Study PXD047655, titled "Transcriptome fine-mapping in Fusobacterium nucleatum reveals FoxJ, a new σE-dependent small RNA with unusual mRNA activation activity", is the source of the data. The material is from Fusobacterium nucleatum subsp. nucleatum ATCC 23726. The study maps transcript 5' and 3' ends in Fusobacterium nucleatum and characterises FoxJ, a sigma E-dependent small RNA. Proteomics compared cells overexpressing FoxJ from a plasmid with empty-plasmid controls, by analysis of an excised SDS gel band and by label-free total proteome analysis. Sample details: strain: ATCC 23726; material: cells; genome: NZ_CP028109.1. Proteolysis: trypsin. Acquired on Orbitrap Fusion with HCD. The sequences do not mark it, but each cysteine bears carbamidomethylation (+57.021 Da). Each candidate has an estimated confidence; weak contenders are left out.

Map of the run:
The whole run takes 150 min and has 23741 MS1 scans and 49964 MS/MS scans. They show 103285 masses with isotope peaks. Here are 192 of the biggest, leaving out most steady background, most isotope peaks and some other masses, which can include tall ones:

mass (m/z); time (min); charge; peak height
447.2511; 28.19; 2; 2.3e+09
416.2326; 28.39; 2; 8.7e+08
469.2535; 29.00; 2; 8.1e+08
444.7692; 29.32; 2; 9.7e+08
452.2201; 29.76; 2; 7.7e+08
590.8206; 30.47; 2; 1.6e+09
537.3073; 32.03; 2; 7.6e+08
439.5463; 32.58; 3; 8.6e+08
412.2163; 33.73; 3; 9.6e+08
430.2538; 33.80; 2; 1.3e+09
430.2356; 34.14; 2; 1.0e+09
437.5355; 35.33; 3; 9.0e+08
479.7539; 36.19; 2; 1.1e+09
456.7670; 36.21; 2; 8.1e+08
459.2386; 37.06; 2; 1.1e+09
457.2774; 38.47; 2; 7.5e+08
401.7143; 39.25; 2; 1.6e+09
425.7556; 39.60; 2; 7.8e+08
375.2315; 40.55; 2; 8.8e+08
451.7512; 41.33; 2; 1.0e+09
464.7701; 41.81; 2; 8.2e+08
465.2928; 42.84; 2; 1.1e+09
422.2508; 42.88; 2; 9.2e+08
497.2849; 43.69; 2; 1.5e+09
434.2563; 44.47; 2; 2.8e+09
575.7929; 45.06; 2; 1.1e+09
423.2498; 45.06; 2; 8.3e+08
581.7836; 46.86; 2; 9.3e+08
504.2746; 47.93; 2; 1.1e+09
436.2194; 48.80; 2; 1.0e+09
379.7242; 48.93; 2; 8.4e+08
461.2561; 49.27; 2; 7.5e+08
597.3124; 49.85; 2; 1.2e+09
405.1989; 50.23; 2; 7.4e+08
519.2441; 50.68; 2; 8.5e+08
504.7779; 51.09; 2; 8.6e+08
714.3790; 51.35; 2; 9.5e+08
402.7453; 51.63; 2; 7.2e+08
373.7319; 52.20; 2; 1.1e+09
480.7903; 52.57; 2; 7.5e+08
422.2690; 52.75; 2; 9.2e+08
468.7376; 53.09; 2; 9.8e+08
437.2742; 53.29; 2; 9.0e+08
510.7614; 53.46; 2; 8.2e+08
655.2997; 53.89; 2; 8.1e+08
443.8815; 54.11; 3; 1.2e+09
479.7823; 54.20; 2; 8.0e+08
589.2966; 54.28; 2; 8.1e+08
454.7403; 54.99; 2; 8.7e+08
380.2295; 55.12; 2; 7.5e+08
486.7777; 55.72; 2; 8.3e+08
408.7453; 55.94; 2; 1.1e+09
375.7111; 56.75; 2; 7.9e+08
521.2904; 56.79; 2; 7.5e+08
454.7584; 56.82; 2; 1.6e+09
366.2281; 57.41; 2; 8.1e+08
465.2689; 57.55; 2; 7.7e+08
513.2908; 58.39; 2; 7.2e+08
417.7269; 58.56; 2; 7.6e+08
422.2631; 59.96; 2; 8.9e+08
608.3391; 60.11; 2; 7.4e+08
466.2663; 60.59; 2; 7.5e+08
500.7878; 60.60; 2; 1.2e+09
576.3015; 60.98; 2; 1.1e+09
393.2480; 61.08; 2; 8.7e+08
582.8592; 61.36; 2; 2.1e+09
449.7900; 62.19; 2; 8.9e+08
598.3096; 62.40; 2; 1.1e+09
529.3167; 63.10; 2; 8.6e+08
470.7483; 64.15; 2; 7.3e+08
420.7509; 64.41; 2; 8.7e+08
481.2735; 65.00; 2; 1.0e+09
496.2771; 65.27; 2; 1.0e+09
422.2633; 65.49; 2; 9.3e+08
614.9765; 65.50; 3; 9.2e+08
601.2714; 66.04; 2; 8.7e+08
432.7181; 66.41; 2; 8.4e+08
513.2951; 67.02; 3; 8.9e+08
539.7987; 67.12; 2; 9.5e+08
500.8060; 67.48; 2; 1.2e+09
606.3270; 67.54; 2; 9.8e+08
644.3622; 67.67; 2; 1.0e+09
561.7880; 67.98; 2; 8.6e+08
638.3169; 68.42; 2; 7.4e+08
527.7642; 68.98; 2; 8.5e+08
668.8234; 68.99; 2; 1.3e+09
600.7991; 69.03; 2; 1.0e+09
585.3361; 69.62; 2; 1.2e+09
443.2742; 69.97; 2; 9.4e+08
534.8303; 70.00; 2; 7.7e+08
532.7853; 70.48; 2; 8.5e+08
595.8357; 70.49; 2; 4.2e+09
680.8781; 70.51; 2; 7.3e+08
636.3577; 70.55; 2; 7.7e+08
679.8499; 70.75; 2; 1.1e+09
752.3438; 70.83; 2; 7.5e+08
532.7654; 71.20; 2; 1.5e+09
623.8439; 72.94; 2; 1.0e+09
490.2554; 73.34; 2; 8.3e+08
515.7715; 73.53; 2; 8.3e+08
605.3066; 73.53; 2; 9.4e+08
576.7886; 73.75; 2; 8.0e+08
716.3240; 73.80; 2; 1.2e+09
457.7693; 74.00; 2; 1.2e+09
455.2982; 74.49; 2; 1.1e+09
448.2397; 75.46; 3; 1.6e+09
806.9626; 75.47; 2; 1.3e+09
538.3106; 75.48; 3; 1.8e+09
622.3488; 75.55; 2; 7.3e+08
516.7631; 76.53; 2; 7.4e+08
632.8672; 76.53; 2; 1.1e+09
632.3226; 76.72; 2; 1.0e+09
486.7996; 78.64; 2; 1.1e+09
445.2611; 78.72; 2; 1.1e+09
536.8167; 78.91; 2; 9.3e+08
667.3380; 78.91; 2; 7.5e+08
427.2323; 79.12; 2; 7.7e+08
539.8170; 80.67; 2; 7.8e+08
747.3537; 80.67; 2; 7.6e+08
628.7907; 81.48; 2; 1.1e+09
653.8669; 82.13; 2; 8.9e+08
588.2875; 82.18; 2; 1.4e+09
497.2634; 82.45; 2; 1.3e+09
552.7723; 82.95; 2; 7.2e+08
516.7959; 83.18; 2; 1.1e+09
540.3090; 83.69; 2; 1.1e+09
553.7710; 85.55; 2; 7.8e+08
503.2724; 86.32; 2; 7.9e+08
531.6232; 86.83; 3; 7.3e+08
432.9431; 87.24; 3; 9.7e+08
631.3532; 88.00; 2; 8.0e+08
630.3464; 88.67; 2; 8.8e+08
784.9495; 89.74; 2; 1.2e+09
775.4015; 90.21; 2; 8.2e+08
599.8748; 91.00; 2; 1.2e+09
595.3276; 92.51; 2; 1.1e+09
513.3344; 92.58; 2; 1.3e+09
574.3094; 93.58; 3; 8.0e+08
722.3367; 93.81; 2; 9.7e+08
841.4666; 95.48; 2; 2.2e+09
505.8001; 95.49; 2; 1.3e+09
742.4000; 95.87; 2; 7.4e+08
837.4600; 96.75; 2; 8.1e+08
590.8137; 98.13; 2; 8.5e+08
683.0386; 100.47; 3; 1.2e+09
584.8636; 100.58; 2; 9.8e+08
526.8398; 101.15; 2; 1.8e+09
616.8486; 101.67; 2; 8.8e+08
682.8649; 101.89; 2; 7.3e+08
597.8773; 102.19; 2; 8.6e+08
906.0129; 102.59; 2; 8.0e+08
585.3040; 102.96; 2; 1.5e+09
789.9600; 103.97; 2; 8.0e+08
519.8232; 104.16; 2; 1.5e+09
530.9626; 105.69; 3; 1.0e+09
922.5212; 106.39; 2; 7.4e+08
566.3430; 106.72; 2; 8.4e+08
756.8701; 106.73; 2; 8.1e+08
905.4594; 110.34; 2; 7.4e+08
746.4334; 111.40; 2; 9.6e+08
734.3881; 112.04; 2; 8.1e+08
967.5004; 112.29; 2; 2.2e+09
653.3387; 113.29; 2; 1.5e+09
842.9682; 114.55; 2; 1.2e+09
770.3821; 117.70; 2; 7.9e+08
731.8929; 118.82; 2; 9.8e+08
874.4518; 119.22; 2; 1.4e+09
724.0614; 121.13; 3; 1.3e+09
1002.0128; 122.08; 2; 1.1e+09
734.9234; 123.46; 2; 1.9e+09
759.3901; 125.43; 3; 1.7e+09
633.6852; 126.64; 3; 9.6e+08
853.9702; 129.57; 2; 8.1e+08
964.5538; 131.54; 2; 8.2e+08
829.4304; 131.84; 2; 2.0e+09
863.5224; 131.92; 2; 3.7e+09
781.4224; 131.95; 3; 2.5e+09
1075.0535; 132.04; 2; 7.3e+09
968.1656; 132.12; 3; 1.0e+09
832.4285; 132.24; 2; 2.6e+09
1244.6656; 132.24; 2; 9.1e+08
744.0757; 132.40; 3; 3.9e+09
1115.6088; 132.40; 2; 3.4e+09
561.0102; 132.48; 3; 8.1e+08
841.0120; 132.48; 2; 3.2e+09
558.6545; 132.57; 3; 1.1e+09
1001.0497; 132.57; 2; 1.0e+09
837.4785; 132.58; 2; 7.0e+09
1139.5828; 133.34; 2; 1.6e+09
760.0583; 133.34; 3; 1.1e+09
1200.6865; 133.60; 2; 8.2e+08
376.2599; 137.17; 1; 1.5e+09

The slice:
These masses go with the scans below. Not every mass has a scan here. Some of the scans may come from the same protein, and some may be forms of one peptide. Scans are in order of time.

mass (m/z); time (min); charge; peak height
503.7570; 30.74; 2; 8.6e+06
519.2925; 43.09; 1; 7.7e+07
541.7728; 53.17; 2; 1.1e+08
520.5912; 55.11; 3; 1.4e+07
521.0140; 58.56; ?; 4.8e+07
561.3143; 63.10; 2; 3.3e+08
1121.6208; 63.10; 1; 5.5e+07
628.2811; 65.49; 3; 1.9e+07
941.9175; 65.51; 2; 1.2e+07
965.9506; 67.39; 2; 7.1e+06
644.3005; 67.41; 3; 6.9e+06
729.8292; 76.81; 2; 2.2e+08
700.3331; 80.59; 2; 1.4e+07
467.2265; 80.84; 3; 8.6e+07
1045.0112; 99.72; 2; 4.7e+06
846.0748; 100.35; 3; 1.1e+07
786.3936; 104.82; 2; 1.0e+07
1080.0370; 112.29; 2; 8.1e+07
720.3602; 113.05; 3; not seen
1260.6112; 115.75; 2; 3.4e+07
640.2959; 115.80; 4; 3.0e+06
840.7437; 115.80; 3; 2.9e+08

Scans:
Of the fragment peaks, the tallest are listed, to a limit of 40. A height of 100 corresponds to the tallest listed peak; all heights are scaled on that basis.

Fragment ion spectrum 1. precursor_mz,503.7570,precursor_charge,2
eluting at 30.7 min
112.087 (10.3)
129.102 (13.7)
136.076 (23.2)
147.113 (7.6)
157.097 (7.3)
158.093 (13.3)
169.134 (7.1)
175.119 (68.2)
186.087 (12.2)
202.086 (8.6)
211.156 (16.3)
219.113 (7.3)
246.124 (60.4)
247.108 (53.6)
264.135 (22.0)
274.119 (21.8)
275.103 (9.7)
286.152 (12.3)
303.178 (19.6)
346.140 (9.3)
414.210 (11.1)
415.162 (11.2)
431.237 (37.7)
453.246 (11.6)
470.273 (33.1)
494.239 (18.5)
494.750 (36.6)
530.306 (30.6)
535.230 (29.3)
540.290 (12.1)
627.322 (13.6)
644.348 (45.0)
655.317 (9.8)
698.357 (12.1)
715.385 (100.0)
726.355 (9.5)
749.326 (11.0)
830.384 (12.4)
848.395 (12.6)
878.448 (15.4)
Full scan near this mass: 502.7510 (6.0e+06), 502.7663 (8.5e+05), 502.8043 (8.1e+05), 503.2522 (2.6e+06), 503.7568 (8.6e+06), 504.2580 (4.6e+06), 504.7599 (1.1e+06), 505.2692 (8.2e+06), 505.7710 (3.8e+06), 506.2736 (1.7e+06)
Peak identities: y1 +R (175.119), y2 +Q (303.178), y3 +Q (431.237), y4 +V (530.306), y5 +N (644.348), y6 +A (715.385), y7 +Y (878.448), y1-NH3 (158.093), y2-NH3 (286.152), y3-NH3 (414.210), y5-NH3 (627.322), y6-NH3 (698.357), b2-H2O (274.119), b2-NH3 (275.103), b3-NH3 (346.140), a2 (264.135), p-H2O²⁺ (494.750), int. AN (186.087), immonium R-NH3 (112.087), immonium Y (136.076)
Sequence: QYANVQQR
Reliability: 99%
Source protein: Autotransporter beta-domain protein (HMPREF0397_1283, D5RDJ8)
Likely interfering peptide: RVVDMNDR (2+, m/z 502.75): b4 (470.273), y4 (535.230), y6 (749.326), b7 (830.384), y7 (848.395)

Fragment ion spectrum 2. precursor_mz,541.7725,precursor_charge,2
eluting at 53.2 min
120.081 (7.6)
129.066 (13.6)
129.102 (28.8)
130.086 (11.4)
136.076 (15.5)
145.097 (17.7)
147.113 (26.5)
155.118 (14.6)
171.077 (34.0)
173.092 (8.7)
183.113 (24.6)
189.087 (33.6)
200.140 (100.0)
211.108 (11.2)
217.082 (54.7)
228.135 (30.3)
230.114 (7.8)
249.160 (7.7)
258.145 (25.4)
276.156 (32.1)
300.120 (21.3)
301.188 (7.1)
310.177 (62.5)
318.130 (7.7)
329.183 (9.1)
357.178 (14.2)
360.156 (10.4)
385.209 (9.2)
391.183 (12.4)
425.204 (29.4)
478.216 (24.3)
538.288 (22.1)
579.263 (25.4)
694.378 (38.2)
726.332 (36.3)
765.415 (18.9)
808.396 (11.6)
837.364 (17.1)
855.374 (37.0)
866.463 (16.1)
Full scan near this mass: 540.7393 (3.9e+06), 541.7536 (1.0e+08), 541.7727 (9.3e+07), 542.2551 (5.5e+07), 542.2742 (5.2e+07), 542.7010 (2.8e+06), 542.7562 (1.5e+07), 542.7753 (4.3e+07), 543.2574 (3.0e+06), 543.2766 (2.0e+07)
Peak identities: y1 +K (147.113), y2 +Y (310.177), y3 +D (425.204), y4 +I (538.288), y6 +GV (694.378), y7 +A (765.415), y8 +T (866.463), b2 +TD (217.082), b3 +T (318.130), y1-H2O (129.102), y1-NH3 (130.086), b3-H2O (300.120), a2 (189.087), int. TAG (230.114), int. TAGV (329.183), int. GVID (385.209), immonium Y (136.076)
Sequence: TDTAGVIDYK
Reliability: 50%
Next best: TDTAGVLDYK (50%)
Mass alone cannot separate the I and L versions.
Source protein: Autotransporter beta-domain protein (HMPREF0397_1283, D5RDJ8)
Likely interfering peptide: NLEFTSDEK (2+, m/z 541.75): b2 (228.135), y2 (276.156), b3 (357.178), y3 (391.183), y4 (478.216), y5 (579.263), y6 (726.332), y7 (855.374)

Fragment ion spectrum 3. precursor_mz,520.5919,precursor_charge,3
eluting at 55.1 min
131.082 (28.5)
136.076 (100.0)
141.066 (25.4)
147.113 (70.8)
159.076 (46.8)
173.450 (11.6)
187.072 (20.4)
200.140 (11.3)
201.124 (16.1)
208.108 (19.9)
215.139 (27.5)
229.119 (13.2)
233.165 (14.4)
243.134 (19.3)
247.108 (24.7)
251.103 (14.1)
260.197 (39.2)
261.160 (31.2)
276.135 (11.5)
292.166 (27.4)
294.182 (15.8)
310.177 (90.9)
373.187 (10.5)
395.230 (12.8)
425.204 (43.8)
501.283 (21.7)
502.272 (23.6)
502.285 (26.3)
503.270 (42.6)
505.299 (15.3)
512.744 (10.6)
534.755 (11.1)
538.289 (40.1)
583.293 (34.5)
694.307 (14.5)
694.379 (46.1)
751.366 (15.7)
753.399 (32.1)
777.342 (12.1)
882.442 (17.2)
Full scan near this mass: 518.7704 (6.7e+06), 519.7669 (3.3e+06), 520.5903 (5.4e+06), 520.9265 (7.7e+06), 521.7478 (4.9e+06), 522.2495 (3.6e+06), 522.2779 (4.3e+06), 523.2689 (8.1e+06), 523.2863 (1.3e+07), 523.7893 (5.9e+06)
Peak identities: y1 +K (147.113), y2 +Y (310.177), y3 +D (425.204), y4 +I (538.289), y6 +GV (694.379), b2 +GE (187.072), b6 (694.307), y2-H2O (292.166), b7-H2O (777.342), a2 (159.076), int. ID-CO (201.124), int. ID (229.119), immonium Y (136.076)
Sequence: GEYKTDTAGVIDYK
Reliability: 50%
Next best: GEYKTDTAGVLDYK (50%)
Mass alone cannot separate the I and L versions.
Source protein: Autotransporter beta-domain protein (HMPREF0397_1283, D5RDJ8)

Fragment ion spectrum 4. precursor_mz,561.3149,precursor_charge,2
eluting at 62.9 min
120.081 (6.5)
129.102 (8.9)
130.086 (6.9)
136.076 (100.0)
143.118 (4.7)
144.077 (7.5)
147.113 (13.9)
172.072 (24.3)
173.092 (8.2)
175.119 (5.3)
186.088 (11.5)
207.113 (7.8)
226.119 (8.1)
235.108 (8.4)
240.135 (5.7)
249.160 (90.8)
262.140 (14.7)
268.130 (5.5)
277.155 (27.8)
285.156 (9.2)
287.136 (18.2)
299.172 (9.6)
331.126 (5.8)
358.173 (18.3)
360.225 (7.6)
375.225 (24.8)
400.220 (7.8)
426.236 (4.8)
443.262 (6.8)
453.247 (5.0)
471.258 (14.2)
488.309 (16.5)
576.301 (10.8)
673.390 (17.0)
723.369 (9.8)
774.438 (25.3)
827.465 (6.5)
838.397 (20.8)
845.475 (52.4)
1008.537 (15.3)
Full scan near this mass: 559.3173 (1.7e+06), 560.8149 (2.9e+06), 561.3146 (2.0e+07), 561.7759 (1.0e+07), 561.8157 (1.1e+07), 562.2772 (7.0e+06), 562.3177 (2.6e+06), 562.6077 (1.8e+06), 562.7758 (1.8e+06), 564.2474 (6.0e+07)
Peak identities: y1 +K (147.113), y2 +D (262.140), y3 +L (375.225), y4 +I (488.309), y6 +GQ (673.390), y7 +T (774.438), y8 +A (845.475), y9 +Y (1008.537), b2 +IY (277.155), y1-H2O (129.102), y1-NH3 (130.086), y8-H2O (827.465), a2 (249.160), int. AT (173.092), int. GQ (186.088), int. YA-CO (207.113), int. YA (235.108), int. TGQ (287.136), int. GQI (299.172), int. ATGQ (358.173), int. TGQI (400.220), immonium Y (136.076)
Sequence: IYATGQILDK
Reliability: 99%
Source protein: Autotransporter beta-domain protein (HMPREF0397_1283, D5RDJ8)
Likely interfering peptide: NGIDFSENVK (2+, m/z 561.78): b2 (172.072), b3 (285.156), y3 (360.225), y5 (576.301), y6 (723.369), y7 (838.397)

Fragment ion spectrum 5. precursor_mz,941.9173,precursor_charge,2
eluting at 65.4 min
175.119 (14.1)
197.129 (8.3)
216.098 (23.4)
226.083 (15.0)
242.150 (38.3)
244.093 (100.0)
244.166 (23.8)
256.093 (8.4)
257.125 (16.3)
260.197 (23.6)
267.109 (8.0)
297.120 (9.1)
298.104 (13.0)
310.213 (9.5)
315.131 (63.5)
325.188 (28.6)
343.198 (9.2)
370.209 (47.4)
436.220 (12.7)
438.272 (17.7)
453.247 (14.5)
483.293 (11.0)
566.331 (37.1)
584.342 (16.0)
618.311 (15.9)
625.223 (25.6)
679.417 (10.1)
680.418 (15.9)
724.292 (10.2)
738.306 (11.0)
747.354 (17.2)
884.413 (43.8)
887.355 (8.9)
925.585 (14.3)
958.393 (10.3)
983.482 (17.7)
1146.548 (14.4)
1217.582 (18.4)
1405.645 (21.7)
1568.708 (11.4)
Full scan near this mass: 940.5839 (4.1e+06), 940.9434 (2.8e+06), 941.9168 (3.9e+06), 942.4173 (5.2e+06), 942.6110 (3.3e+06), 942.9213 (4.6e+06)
Peak identities: y2 +IK (260.197), y5 +NED (618.311), y6 +E (747.354), y7 +H (884.413), y8 +V (983.482), y9 +Y (1146.548), y10 +A (1217.582), y12 +GM (1405.645), y13 +Y (1568.708), b2 +NE (244.093), b3 +A (315.131), b2-H2O (226.083), b3-H2O (297.120), b3-NH3 (298.104), a2 (216.098), int. HE (267.109)
Sequence: NEAYGMAYVHENEDIK
Reliability: 99%
Source protein: Autotransporter beta-domain protein (HMPREF0397_1283, D5RDJ8)

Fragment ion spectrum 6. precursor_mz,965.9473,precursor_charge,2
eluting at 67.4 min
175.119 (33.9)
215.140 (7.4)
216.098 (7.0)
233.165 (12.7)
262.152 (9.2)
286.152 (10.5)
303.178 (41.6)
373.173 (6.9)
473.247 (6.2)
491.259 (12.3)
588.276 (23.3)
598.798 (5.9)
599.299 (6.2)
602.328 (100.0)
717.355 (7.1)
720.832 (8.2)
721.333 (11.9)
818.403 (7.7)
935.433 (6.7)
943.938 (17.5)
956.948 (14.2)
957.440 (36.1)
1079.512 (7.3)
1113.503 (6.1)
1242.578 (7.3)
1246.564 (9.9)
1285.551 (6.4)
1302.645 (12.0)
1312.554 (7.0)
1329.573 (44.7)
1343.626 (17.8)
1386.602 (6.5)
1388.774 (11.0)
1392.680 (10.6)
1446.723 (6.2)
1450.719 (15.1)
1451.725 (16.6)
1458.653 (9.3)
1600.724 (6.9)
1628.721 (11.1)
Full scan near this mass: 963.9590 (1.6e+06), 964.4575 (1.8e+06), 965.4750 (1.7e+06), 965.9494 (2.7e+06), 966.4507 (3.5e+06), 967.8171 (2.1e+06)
Peak identities: y1 +R (175.119), y2 +Q (303.178), y5 +GLE (602.328), y6 +D (717.355), y7 +T (818.403), y9 +NF (1079.512), y10 +Y (1242.578), y11 +T (1343.626), y12 +D (1458.653), b2 +NT (216.098), b4 +TR (473.247), b5 +D (588.276), b9 (1113.503), b11 +TD (1329.573), b12 +G (1386.602), b14 +LE (1628.721), y2-NH3 (286.152), y12-H2O²⁺ (720.832), b11-NH3 (1312.554), a14 (1600.724), p-H2O²⁺ (956.948), p-NH3²⁺ (957.440), y12-H2O²⁺ iso1 (721.333)
Sequence: NTTRDTYNFTDGLEQR
Reliability: 99%
Source protein: Autotransporter beta-domain protein (HMPREF0397_1283, D5RDJ8)

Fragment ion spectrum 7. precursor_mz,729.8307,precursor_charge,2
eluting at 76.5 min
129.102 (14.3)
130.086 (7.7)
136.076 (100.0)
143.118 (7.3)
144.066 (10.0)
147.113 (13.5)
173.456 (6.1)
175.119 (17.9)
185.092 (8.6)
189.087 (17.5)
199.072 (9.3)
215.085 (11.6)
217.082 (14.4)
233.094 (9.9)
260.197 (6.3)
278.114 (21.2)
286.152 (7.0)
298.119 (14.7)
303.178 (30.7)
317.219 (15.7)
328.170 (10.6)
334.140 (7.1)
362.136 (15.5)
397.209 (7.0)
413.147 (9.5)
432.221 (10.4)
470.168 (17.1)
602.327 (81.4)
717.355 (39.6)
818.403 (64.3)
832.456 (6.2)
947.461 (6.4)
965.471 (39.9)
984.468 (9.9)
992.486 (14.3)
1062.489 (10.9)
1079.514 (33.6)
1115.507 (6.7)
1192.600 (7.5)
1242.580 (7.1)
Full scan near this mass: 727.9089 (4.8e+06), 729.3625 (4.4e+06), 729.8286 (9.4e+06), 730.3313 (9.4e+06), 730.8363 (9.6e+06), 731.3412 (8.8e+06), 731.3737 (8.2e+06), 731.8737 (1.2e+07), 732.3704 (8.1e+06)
Compared with scan 6, the neutral mass is about 472.23 Da lighter. The peaks in common include that scan's y1, y2, y5, y6, y7, y9 and y10.
Peak identities: y1 +R (175.119), y2 +Q (303.178), y3 +E (432.221), y5 +GL (602.327), y6 +D (717.355), y7 +T (818.403), y8 +F (965.471), y9 +N (1079.514), y10 +Y (1242.580), b2 +DT (217.082), y2-NH3 (286.152), y8-H2O (947.461), y9-NH3 (1062.489), b2-H2O (199.072), b3-H2O (362.136), a2 (189.087), int. YN (278.114), immonium Y (136.076)
Sequence: DTYNFTDGLEQR
Reliability: 99%
Source protein: Autotransporter beta-domain protein (HMPREF0397_1283, D5RDJ8)

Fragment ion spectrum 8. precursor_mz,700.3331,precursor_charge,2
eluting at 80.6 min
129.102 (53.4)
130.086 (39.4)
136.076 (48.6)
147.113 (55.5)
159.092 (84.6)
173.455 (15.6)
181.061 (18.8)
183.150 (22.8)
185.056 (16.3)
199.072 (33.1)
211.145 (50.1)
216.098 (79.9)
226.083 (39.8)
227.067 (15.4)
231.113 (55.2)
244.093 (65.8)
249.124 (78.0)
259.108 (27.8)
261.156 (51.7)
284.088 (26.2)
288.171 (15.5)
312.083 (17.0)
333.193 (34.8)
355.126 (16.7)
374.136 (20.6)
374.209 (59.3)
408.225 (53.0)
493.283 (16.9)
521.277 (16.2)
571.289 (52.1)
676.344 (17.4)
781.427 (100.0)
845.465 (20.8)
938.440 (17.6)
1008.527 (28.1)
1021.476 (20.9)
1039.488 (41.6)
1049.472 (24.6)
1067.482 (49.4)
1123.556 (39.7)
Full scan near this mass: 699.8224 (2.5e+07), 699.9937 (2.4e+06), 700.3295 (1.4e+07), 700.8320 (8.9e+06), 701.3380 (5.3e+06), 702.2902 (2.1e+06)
Peak identities: y1 +K (147.113), y2 +W (333.193), y6 (845.465), y7 +Y (1008.527), y8 +D (1123.556), b7 (938.440), b8 +E (1067.482), y1-H2O (129.102), y1-NH3 (130.086), b2-H2O (259.108), b3-H2O (374.136), b8-H2O (1049.472), a2 (249.124), a8 (1039.488), immonium Y (136.076), immonium W (159.092)
Sequence: EFDYLRNEWK
Reliability: 99%
Source protein: Autotransporter beta-domain protein (HMPREF0397_1283, D5RDJ8)

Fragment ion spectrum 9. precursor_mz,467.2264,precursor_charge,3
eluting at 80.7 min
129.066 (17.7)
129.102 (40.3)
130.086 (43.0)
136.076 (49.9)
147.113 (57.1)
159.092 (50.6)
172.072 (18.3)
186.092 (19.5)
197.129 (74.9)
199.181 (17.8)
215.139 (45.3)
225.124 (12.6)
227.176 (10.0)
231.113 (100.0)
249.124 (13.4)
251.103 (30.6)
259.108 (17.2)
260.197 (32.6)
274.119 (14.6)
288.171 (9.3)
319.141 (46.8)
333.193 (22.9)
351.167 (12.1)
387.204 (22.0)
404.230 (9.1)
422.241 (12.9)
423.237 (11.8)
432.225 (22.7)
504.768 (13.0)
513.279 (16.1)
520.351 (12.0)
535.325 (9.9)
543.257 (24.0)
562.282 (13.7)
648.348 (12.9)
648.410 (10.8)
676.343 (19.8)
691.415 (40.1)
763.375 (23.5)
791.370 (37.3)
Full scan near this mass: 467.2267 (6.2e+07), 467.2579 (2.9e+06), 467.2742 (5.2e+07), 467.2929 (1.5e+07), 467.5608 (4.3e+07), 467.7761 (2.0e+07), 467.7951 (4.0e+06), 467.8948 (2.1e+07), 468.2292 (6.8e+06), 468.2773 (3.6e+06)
Peak identities: y1 +K (147.113), y2 +W (333.193), y6²⁺ (423.237), y7²⁺ +Y (504.768), y8²⁺ +D (562.282), y1-H2O (129.102), y1-NH3 (130.086), b2-H2O (259.108), a2 (249.124), int. LRNE (513.279), immonium Y (136.076), immonium W (159.092)
Sequence: EFDYLRNEWK
Reliability: 99%
Source protein: Autotransporter beta-domain protein (HMPREF0397_1283, D5RDJ8)

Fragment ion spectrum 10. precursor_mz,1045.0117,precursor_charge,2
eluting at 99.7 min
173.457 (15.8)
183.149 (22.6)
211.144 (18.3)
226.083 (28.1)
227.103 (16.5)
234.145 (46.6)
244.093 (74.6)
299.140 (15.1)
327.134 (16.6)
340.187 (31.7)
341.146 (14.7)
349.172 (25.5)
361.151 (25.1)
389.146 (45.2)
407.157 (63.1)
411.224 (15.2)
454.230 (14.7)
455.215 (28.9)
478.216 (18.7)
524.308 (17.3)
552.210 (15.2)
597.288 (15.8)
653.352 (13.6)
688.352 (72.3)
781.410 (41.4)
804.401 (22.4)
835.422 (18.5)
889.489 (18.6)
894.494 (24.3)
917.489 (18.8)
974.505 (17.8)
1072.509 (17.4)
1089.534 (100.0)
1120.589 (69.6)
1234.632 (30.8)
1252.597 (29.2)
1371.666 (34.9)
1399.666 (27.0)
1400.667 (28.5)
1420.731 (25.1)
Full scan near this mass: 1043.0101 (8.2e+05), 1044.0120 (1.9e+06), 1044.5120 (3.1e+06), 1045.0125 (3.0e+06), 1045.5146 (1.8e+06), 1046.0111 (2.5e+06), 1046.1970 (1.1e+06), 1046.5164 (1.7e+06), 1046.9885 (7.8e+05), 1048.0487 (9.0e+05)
Peak identities: y3 +TYK (411.224), y4 +L (524.308), y5 +E (653.352), y7 +GA (781.410), y8 +I (894.494), y10 +PE (1120.589), y11 +N (1234.632), y13 +SV (1420.731), b2 +EN (244.093), b3 +Y (407.157), b2-H2O (226.083), b3-H2O (389.146), b4-H2O (552.210), int. PEI (340.187), int. NPE (341.146), int. NPEI (454.230), int. PEIGAE (597.288)
Sequence: ENYYVSVNPEIGAELTYK
Reliability: 99%
Source protein: Autotransporter beta-domain protein (HMPREF0397_1283, D5RDJ8)

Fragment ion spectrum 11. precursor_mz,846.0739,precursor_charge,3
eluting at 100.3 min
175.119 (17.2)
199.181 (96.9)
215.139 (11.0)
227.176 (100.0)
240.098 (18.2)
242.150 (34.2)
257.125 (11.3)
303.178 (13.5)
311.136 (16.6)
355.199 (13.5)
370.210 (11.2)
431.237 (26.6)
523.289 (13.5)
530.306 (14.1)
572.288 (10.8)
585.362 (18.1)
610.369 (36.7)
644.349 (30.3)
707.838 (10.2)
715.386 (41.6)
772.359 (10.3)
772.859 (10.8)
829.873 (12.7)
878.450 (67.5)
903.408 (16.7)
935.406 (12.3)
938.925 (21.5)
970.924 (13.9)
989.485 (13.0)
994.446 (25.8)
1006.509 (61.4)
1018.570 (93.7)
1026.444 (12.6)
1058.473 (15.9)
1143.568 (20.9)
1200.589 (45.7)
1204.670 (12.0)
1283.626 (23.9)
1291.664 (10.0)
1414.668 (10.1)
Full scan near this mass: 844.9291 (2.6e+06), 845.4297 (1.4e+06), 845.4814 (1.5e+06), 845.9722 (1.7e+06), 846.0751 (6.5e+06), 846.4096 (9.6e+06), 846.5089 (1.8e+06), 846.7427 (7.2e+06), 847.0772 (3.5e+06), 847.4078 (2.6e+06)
Against scan 1, this peptide measures about 1529.70 Da heavier. The peaks in common include scan 1's y1, y2, y3, y4, y5, y6 and y7.
Peak identities: y1 +R (175.119), y2 +Q (303.178), y3 +Q (431.237), y4 +V (530.306), y5 +N (644.349), y6 +A (715.386), y7 +Y (878.450), y8 +Q (1006.509), y9 +H (1143.568), y9²⁺ (572.288), y10 +G (1200.589), y15²⁺ (935.406), y16²⁺ +A (970.924), b2 +IL (227.176), y8-NH3 (989.485), y12-CH4SO (1414.668), y15-CH4SO²⁺ (903.408), y16-CH4SO²⁺ (938.925), y17-NH3²⁺ (1026.444), a2 (199.181), int. LQ (242.150), int. QQ (257.125), int. LQQ (370.210)
Sequence: ILLQQAFDEM(+15.99)MGHQYANVQQR
Reliability: 55%
Next best: ILLQQAFDEMM(+15.99)GHQYANVQQR (40%)
Same sequence; the site is what is uncertain.
Source protein: Autotransporter beta-domain protein (HMPREF0397_1283, D5RDJ8)

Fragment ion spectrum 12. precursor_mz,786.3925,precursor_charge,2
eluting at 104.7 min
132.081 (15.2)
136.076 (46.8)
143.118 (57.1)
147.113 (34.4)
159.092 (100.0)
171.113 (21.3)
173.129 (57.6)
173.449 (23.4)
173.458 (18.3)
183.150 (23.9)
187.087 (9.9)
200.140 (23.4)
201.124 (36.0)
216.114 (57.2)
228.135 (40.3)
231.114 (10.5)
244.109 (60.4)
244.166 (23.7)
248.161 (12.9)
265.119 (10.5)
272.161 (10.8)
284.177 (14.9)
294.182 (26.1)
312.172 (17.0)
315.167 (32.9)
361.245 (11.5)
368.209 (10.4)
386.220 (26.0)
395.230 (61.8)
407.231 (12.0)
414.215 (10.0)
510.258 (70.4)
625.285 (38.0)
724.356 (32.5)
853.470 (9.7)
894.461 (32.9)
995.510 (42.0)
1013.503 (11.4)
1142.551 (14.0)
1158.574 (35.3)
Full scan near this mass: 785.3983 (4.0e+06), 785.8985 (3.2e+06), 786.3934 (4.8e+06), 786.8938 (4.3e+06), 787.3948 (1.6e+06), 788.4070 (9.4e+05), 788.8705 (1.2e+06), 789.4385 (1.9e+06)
Peak identities: y1 +K (147.113), y2 +F (294.182), y3 +T (395.230), y4 +N(+0.98) (510.258), y5 +D (625.285), y6 +V (724.356), y8 +GI (894.461), y9 +T (995.510), y10 +Y (1158.574), b2 +GI (171.113), b3 +G (228.135), b4 +W (414.215), a2 (143.118), a3 (200.140), a4 (386.220), int. GW-CO (216.114), int. GW (244.109), int. YT (265.119), int. TGI (272.161), immonium Y (136.076), immonium W (159.092)
Sequence: GIGWYTGIVDN(+0.98)TFK
Reliability: 99%
Source protein: Autotransporter beta-domain protein (HMPREF0397_1283, D5RDJ8)

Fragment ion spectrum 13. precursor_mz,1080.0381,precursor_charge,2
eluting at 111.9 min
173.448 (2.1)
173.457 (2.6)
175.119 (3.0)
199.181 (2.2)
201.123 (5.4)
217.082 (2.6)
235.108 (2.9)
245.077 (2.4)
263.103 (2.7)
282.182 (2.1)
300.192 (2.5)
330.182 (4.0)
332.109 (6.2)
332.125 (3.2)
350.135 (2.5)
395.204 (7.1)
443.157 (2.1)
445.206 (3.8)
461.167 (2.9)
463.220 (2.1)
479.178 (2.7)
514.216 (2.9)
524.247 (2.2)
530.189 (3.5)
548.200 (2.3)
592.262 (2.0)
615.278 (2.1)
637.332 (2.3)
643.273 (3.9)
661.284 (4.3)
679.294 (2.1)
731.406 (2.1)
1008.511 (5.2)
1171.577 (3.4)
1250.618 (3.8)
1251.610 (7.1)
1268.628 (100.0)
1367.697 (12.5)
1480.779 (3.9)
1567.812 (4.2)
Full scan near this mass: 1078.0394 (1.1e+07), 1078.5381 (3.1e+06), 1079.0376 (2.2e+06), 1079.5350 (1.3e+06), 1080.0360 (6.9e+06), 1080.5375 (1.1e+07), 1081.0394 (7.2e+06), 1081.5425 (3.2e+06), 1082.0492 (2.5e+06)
Peak identities: y1 +R (175.119), y3 +YG (395.204), y4 +E (524.247), y5 +L (637.332), y9 (1008.511), y10 +Y (1171.577), y11 +P (1268.628), y12 +V (1367.697), y13 +L (1480.779), y14 +S (1567.812), b2 +LS (201.123), b5 +EDF (592.262), b6 +S (679.294), y11-H2O (1250.618), y11-NH3 (1251.610), b6-H2O (661.284), int. SE (217.082), int. FS (235.108), int. ED (245.077), int. DF (263.103), int. SLV-H2O (282.182), int. SLV (300.192), int. SED (332.109), int. DFS-H2O (332.125), int. DFS (350.135), int. DFSL (463.220), int. SEDF (479.178)
Sequence: LSEDFSLVPYGSLNLEYGR
Reliability: 99%
Source protein: Autotransporter beta-domain protein (HMPREF0397_1283, D5RDJ8)

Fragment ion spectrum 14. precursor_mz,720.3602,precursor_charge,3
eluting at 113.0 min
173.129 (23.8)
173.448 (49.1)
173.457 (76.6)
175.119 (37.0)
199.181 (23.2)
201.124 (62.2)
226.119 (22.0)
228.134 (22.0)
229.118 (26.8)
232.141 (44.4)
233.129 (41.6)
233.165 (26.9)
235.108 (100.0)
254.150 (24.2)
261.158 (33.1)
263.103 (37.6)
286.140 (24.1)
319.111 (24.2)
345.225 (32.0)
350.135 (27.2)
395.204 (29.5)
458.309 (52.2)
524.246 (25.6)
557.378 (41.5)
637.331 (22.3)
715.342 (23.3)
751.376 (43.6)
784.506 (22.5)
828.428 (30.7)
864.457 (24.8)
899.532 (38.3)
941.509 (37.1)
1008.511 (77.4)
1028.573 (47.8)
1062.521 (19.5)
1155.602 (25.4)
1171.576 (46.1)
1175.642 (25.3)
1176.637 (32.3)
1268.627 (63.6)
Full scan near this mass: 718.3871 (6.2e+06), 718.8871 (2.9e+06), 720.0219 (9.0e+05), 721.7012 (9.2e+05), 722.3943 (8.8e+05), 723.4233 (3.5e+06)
Same neutral mass as scan 13, at another charge. The peaks in common include scan 13's b2, y1, y3, y4, y5, y9, y10 and y11.
Peak identities: y1 +R (175.119), y2 +G (232.141), y3 +Y (395.204), y4 +E (524.246), y5 +L (637.331), y6 +N (751.376), y7 +L (864.457), y9 +GS (1008.511), y10 +Y (1171.576), y11 +P (1268.627), b2 +LS (201.124), a2 (173.129), int. DFS (350.135)
Sequence: LSEDFSLVPYGSLNLEYGR
Reliability: 99%
Source protein: Autotransporter beta-domain protein (HMPREF0397_1283, D5RDJ8)

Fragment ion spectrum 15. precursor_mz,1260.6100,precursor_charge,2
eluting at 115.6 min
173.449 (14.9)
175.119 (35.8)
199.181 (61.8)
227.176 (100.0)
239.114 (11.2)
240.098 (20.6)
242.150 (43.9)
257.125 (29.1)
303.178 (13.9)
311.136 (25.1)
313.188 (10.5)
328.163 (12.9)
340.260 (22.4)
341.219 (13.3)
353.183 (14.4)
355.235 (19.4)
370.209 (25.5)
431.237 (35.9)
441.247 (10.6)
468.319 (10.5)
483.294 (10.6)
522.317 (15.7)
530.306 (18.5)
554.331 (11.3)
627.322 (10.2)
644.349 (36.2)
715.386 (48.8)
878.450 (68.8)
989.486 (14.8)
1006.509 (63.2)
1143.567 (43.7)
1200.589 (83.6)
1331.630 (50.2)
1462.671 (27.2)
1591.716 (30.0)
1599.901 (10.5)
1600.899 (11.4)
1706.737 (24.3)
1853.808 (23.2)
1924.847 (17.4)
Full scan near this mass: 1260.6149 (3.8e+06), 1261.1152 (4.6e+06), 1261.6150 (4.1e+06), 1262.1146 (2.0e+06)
Compared with scan 1, this peptide measures about 1513.71 Da heavier. The peaks in common include that scan's y1, y2, y3, y4, y5, y6 and y7.
Peak identities: y1 +R (175.119), y2 +Q (303.178), y3 +Q (431.237), y4 +V (530.306), y5 +N (644.349), y6 +A (715.386), y7 +Y (878.450), y8 +Q (1006.509), y9 +H (1143.567), y10 +G (1200.589), y11 +M (1331.630), y12 +M (1462.671), y13 +E (1591.716), y14 +D (1706.737), y15 +F (1853.808), y16 +A (1924.847), b2 +IL (227.176), b3 +L (340.260), b4 +Q (468.319), y5-NH3 (627.322), y8-NH3 (989.486), a2 (199.181), int. LQ (242.150), int. QQ (257.125), int. QQA (328.163), int. LLQ (355.235), int. LQQ (370.209), int. LQQA (441.247), int. LLQQ (483.294)
Sequence: ILLQQAFDEMMGHQYANVQQR
Reliability: 99%
Source protein: Autotransporter beta-domain protein (HMPREF0397_1283, D5RDJ8)

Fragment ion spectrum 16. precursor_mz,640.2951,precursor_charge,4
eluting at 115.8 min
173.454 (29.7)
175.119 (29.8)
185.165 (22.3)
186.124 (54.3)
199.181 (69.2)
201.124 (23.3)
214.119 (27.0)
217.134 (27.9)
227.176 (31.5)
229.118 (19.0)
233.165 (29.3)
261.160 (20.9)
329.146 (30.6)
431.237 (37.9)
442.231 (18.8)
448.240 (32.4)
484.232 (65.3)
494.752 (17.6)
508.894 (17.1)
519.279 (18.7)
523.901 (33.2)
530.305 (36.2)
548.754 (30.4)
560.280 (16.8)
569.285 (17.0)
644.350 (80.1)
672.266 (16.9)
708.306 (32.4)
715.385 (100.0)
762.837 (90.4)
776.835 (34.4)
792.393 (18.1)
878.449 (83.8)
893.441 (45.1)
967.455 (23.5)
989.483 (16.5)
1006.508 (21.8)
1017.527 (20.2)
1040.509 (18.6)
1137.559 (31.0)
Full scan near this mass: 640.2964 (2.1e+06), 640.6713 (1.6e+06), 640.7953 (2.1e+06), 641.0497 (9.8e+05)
Peak identities: y1 +R (175.119), y3 +QQ (431.237), y4 +V (530.305), y5 +N (644.350), y6 +A (715.385), y7 +Y (878.449), y8 +Q (1006.508), b2 +IL (227.176), b8 (967.455), b13²⁺ (776.835), y8-NH3 (989.483), a2 (199.181), int. NV-CO (186.124), int. NV (214.119)
Sequence: ILLQQAFDEMMGHQYANVQQR and a calcium ion in place of two protons (+37.947 Da), position not fixed by the fragments
Reliability: 40%
Source protein: Autotransporter beta-domain protein (HMPREF0397_1283, D5RDJ8), if the peptide is right

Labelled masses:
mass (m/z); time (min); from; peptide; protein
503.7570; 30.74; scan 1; QYANVQQR; Autotransporter beta-domain protein (D5RDJ8)
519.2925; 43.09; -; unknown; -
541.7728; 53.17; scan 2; TDTAGVIDYK (I or L uncertain); Autotransporter beta-domain protein (D5RDJ8)
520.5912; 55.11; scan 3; GEYKTDTAGVIDYK (I or L uncertain); Autotransporter beta-domain protein (D5RDJ8)
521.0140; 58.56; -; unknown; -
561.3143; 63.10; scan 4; IYATGQILDK; Autotransporter beta-domain protein (D5RDJ8)
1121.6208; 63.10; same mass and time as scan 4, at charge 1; IYATGQILDK; Autotransporter beta-domain protein (D5RDJ8)
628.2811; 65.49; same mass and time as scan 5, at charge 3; NEAYGMAYVHENEDIK; Autotransporter beta-domain protein (D5RDJ8)
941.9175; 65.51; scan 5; NEAYGMAYVHENEDIK; Autotransporter beta-domain protein (D5RDJ8)
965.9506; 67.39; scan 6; NTTRDTYNFTDGLEQR; Autotransporter beta-domain protein (D5RDJ8)
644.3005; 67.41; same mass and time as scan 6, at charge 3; NTTRDTYNFTDGLEQR; Autotransporter beta-domain protein (D5RDJ8)
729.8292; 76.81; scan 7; DTYNFTDGLEQR; Autotransporter beta-domain protein (D5RDJ8)
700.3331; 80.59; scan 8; EFDYLRNEWK; Autotransporter beta-domain protein (D5RDJ8)
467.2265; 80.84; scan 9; EFDYLRNEWK; Autotransporter beta-domain protein (D5RDJ8)
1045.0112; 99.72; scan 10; ENYYVSVNPEIGAELTYK; Autotransporter beta-domain protein (D5RDJ8)
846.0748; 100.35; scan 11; ILLQQAFDEM(+15.99)MGHQYANVQQR (site uncertain); Autotransporter beta-domain protein (D5RDJ8)
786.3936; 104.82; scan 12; GIGWYTGIVDN(+0.98)TFK; Autotransporter beta-domain protein (D5RDJ8)
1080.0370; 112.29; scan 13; LSEDFSLVPYGSLNLEYGR; Autotransporter beta-domain protein (D5RDJ8)
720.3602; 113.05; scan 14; LSEDFSLVPYGSLNLEYGR; Autotransporter beta-domain protein (D5RDJ8)
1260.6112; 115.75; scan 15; ILLQQAFDEMMGHQYANVQQR; Autotransporter beta-domain protein (D5RDJ8)
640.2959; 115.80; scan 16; ILLQQAFDEMMGHQYANVQQR and a calcium ion in place of two protons (+37.947 Da), position not fixed by the fragments (only a guess); Autotransporter beta-domain protein (D5RDJ8), if the peptide is right
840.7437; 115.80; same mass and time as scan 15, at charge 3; ILLQQAFDEMMGHQYANVQQR; Autotransporter beta-domain protein (D5RDJ8)

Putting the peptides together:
- Scans 1, 2, 3, 4, 5, 6, 7, 8, 9, 10, 11, 12, 13, 14 and 15: 12 peptides of Autotransporter beta-domain protein (HMPREF0397_1283, D5RDJ8). These scans cover residues 2002-2017, 2043-2083, 2099-2128, 2132-2145, 2224-2242 and 2259-2276 of its 2368 residues. Scan 16 may belong here too.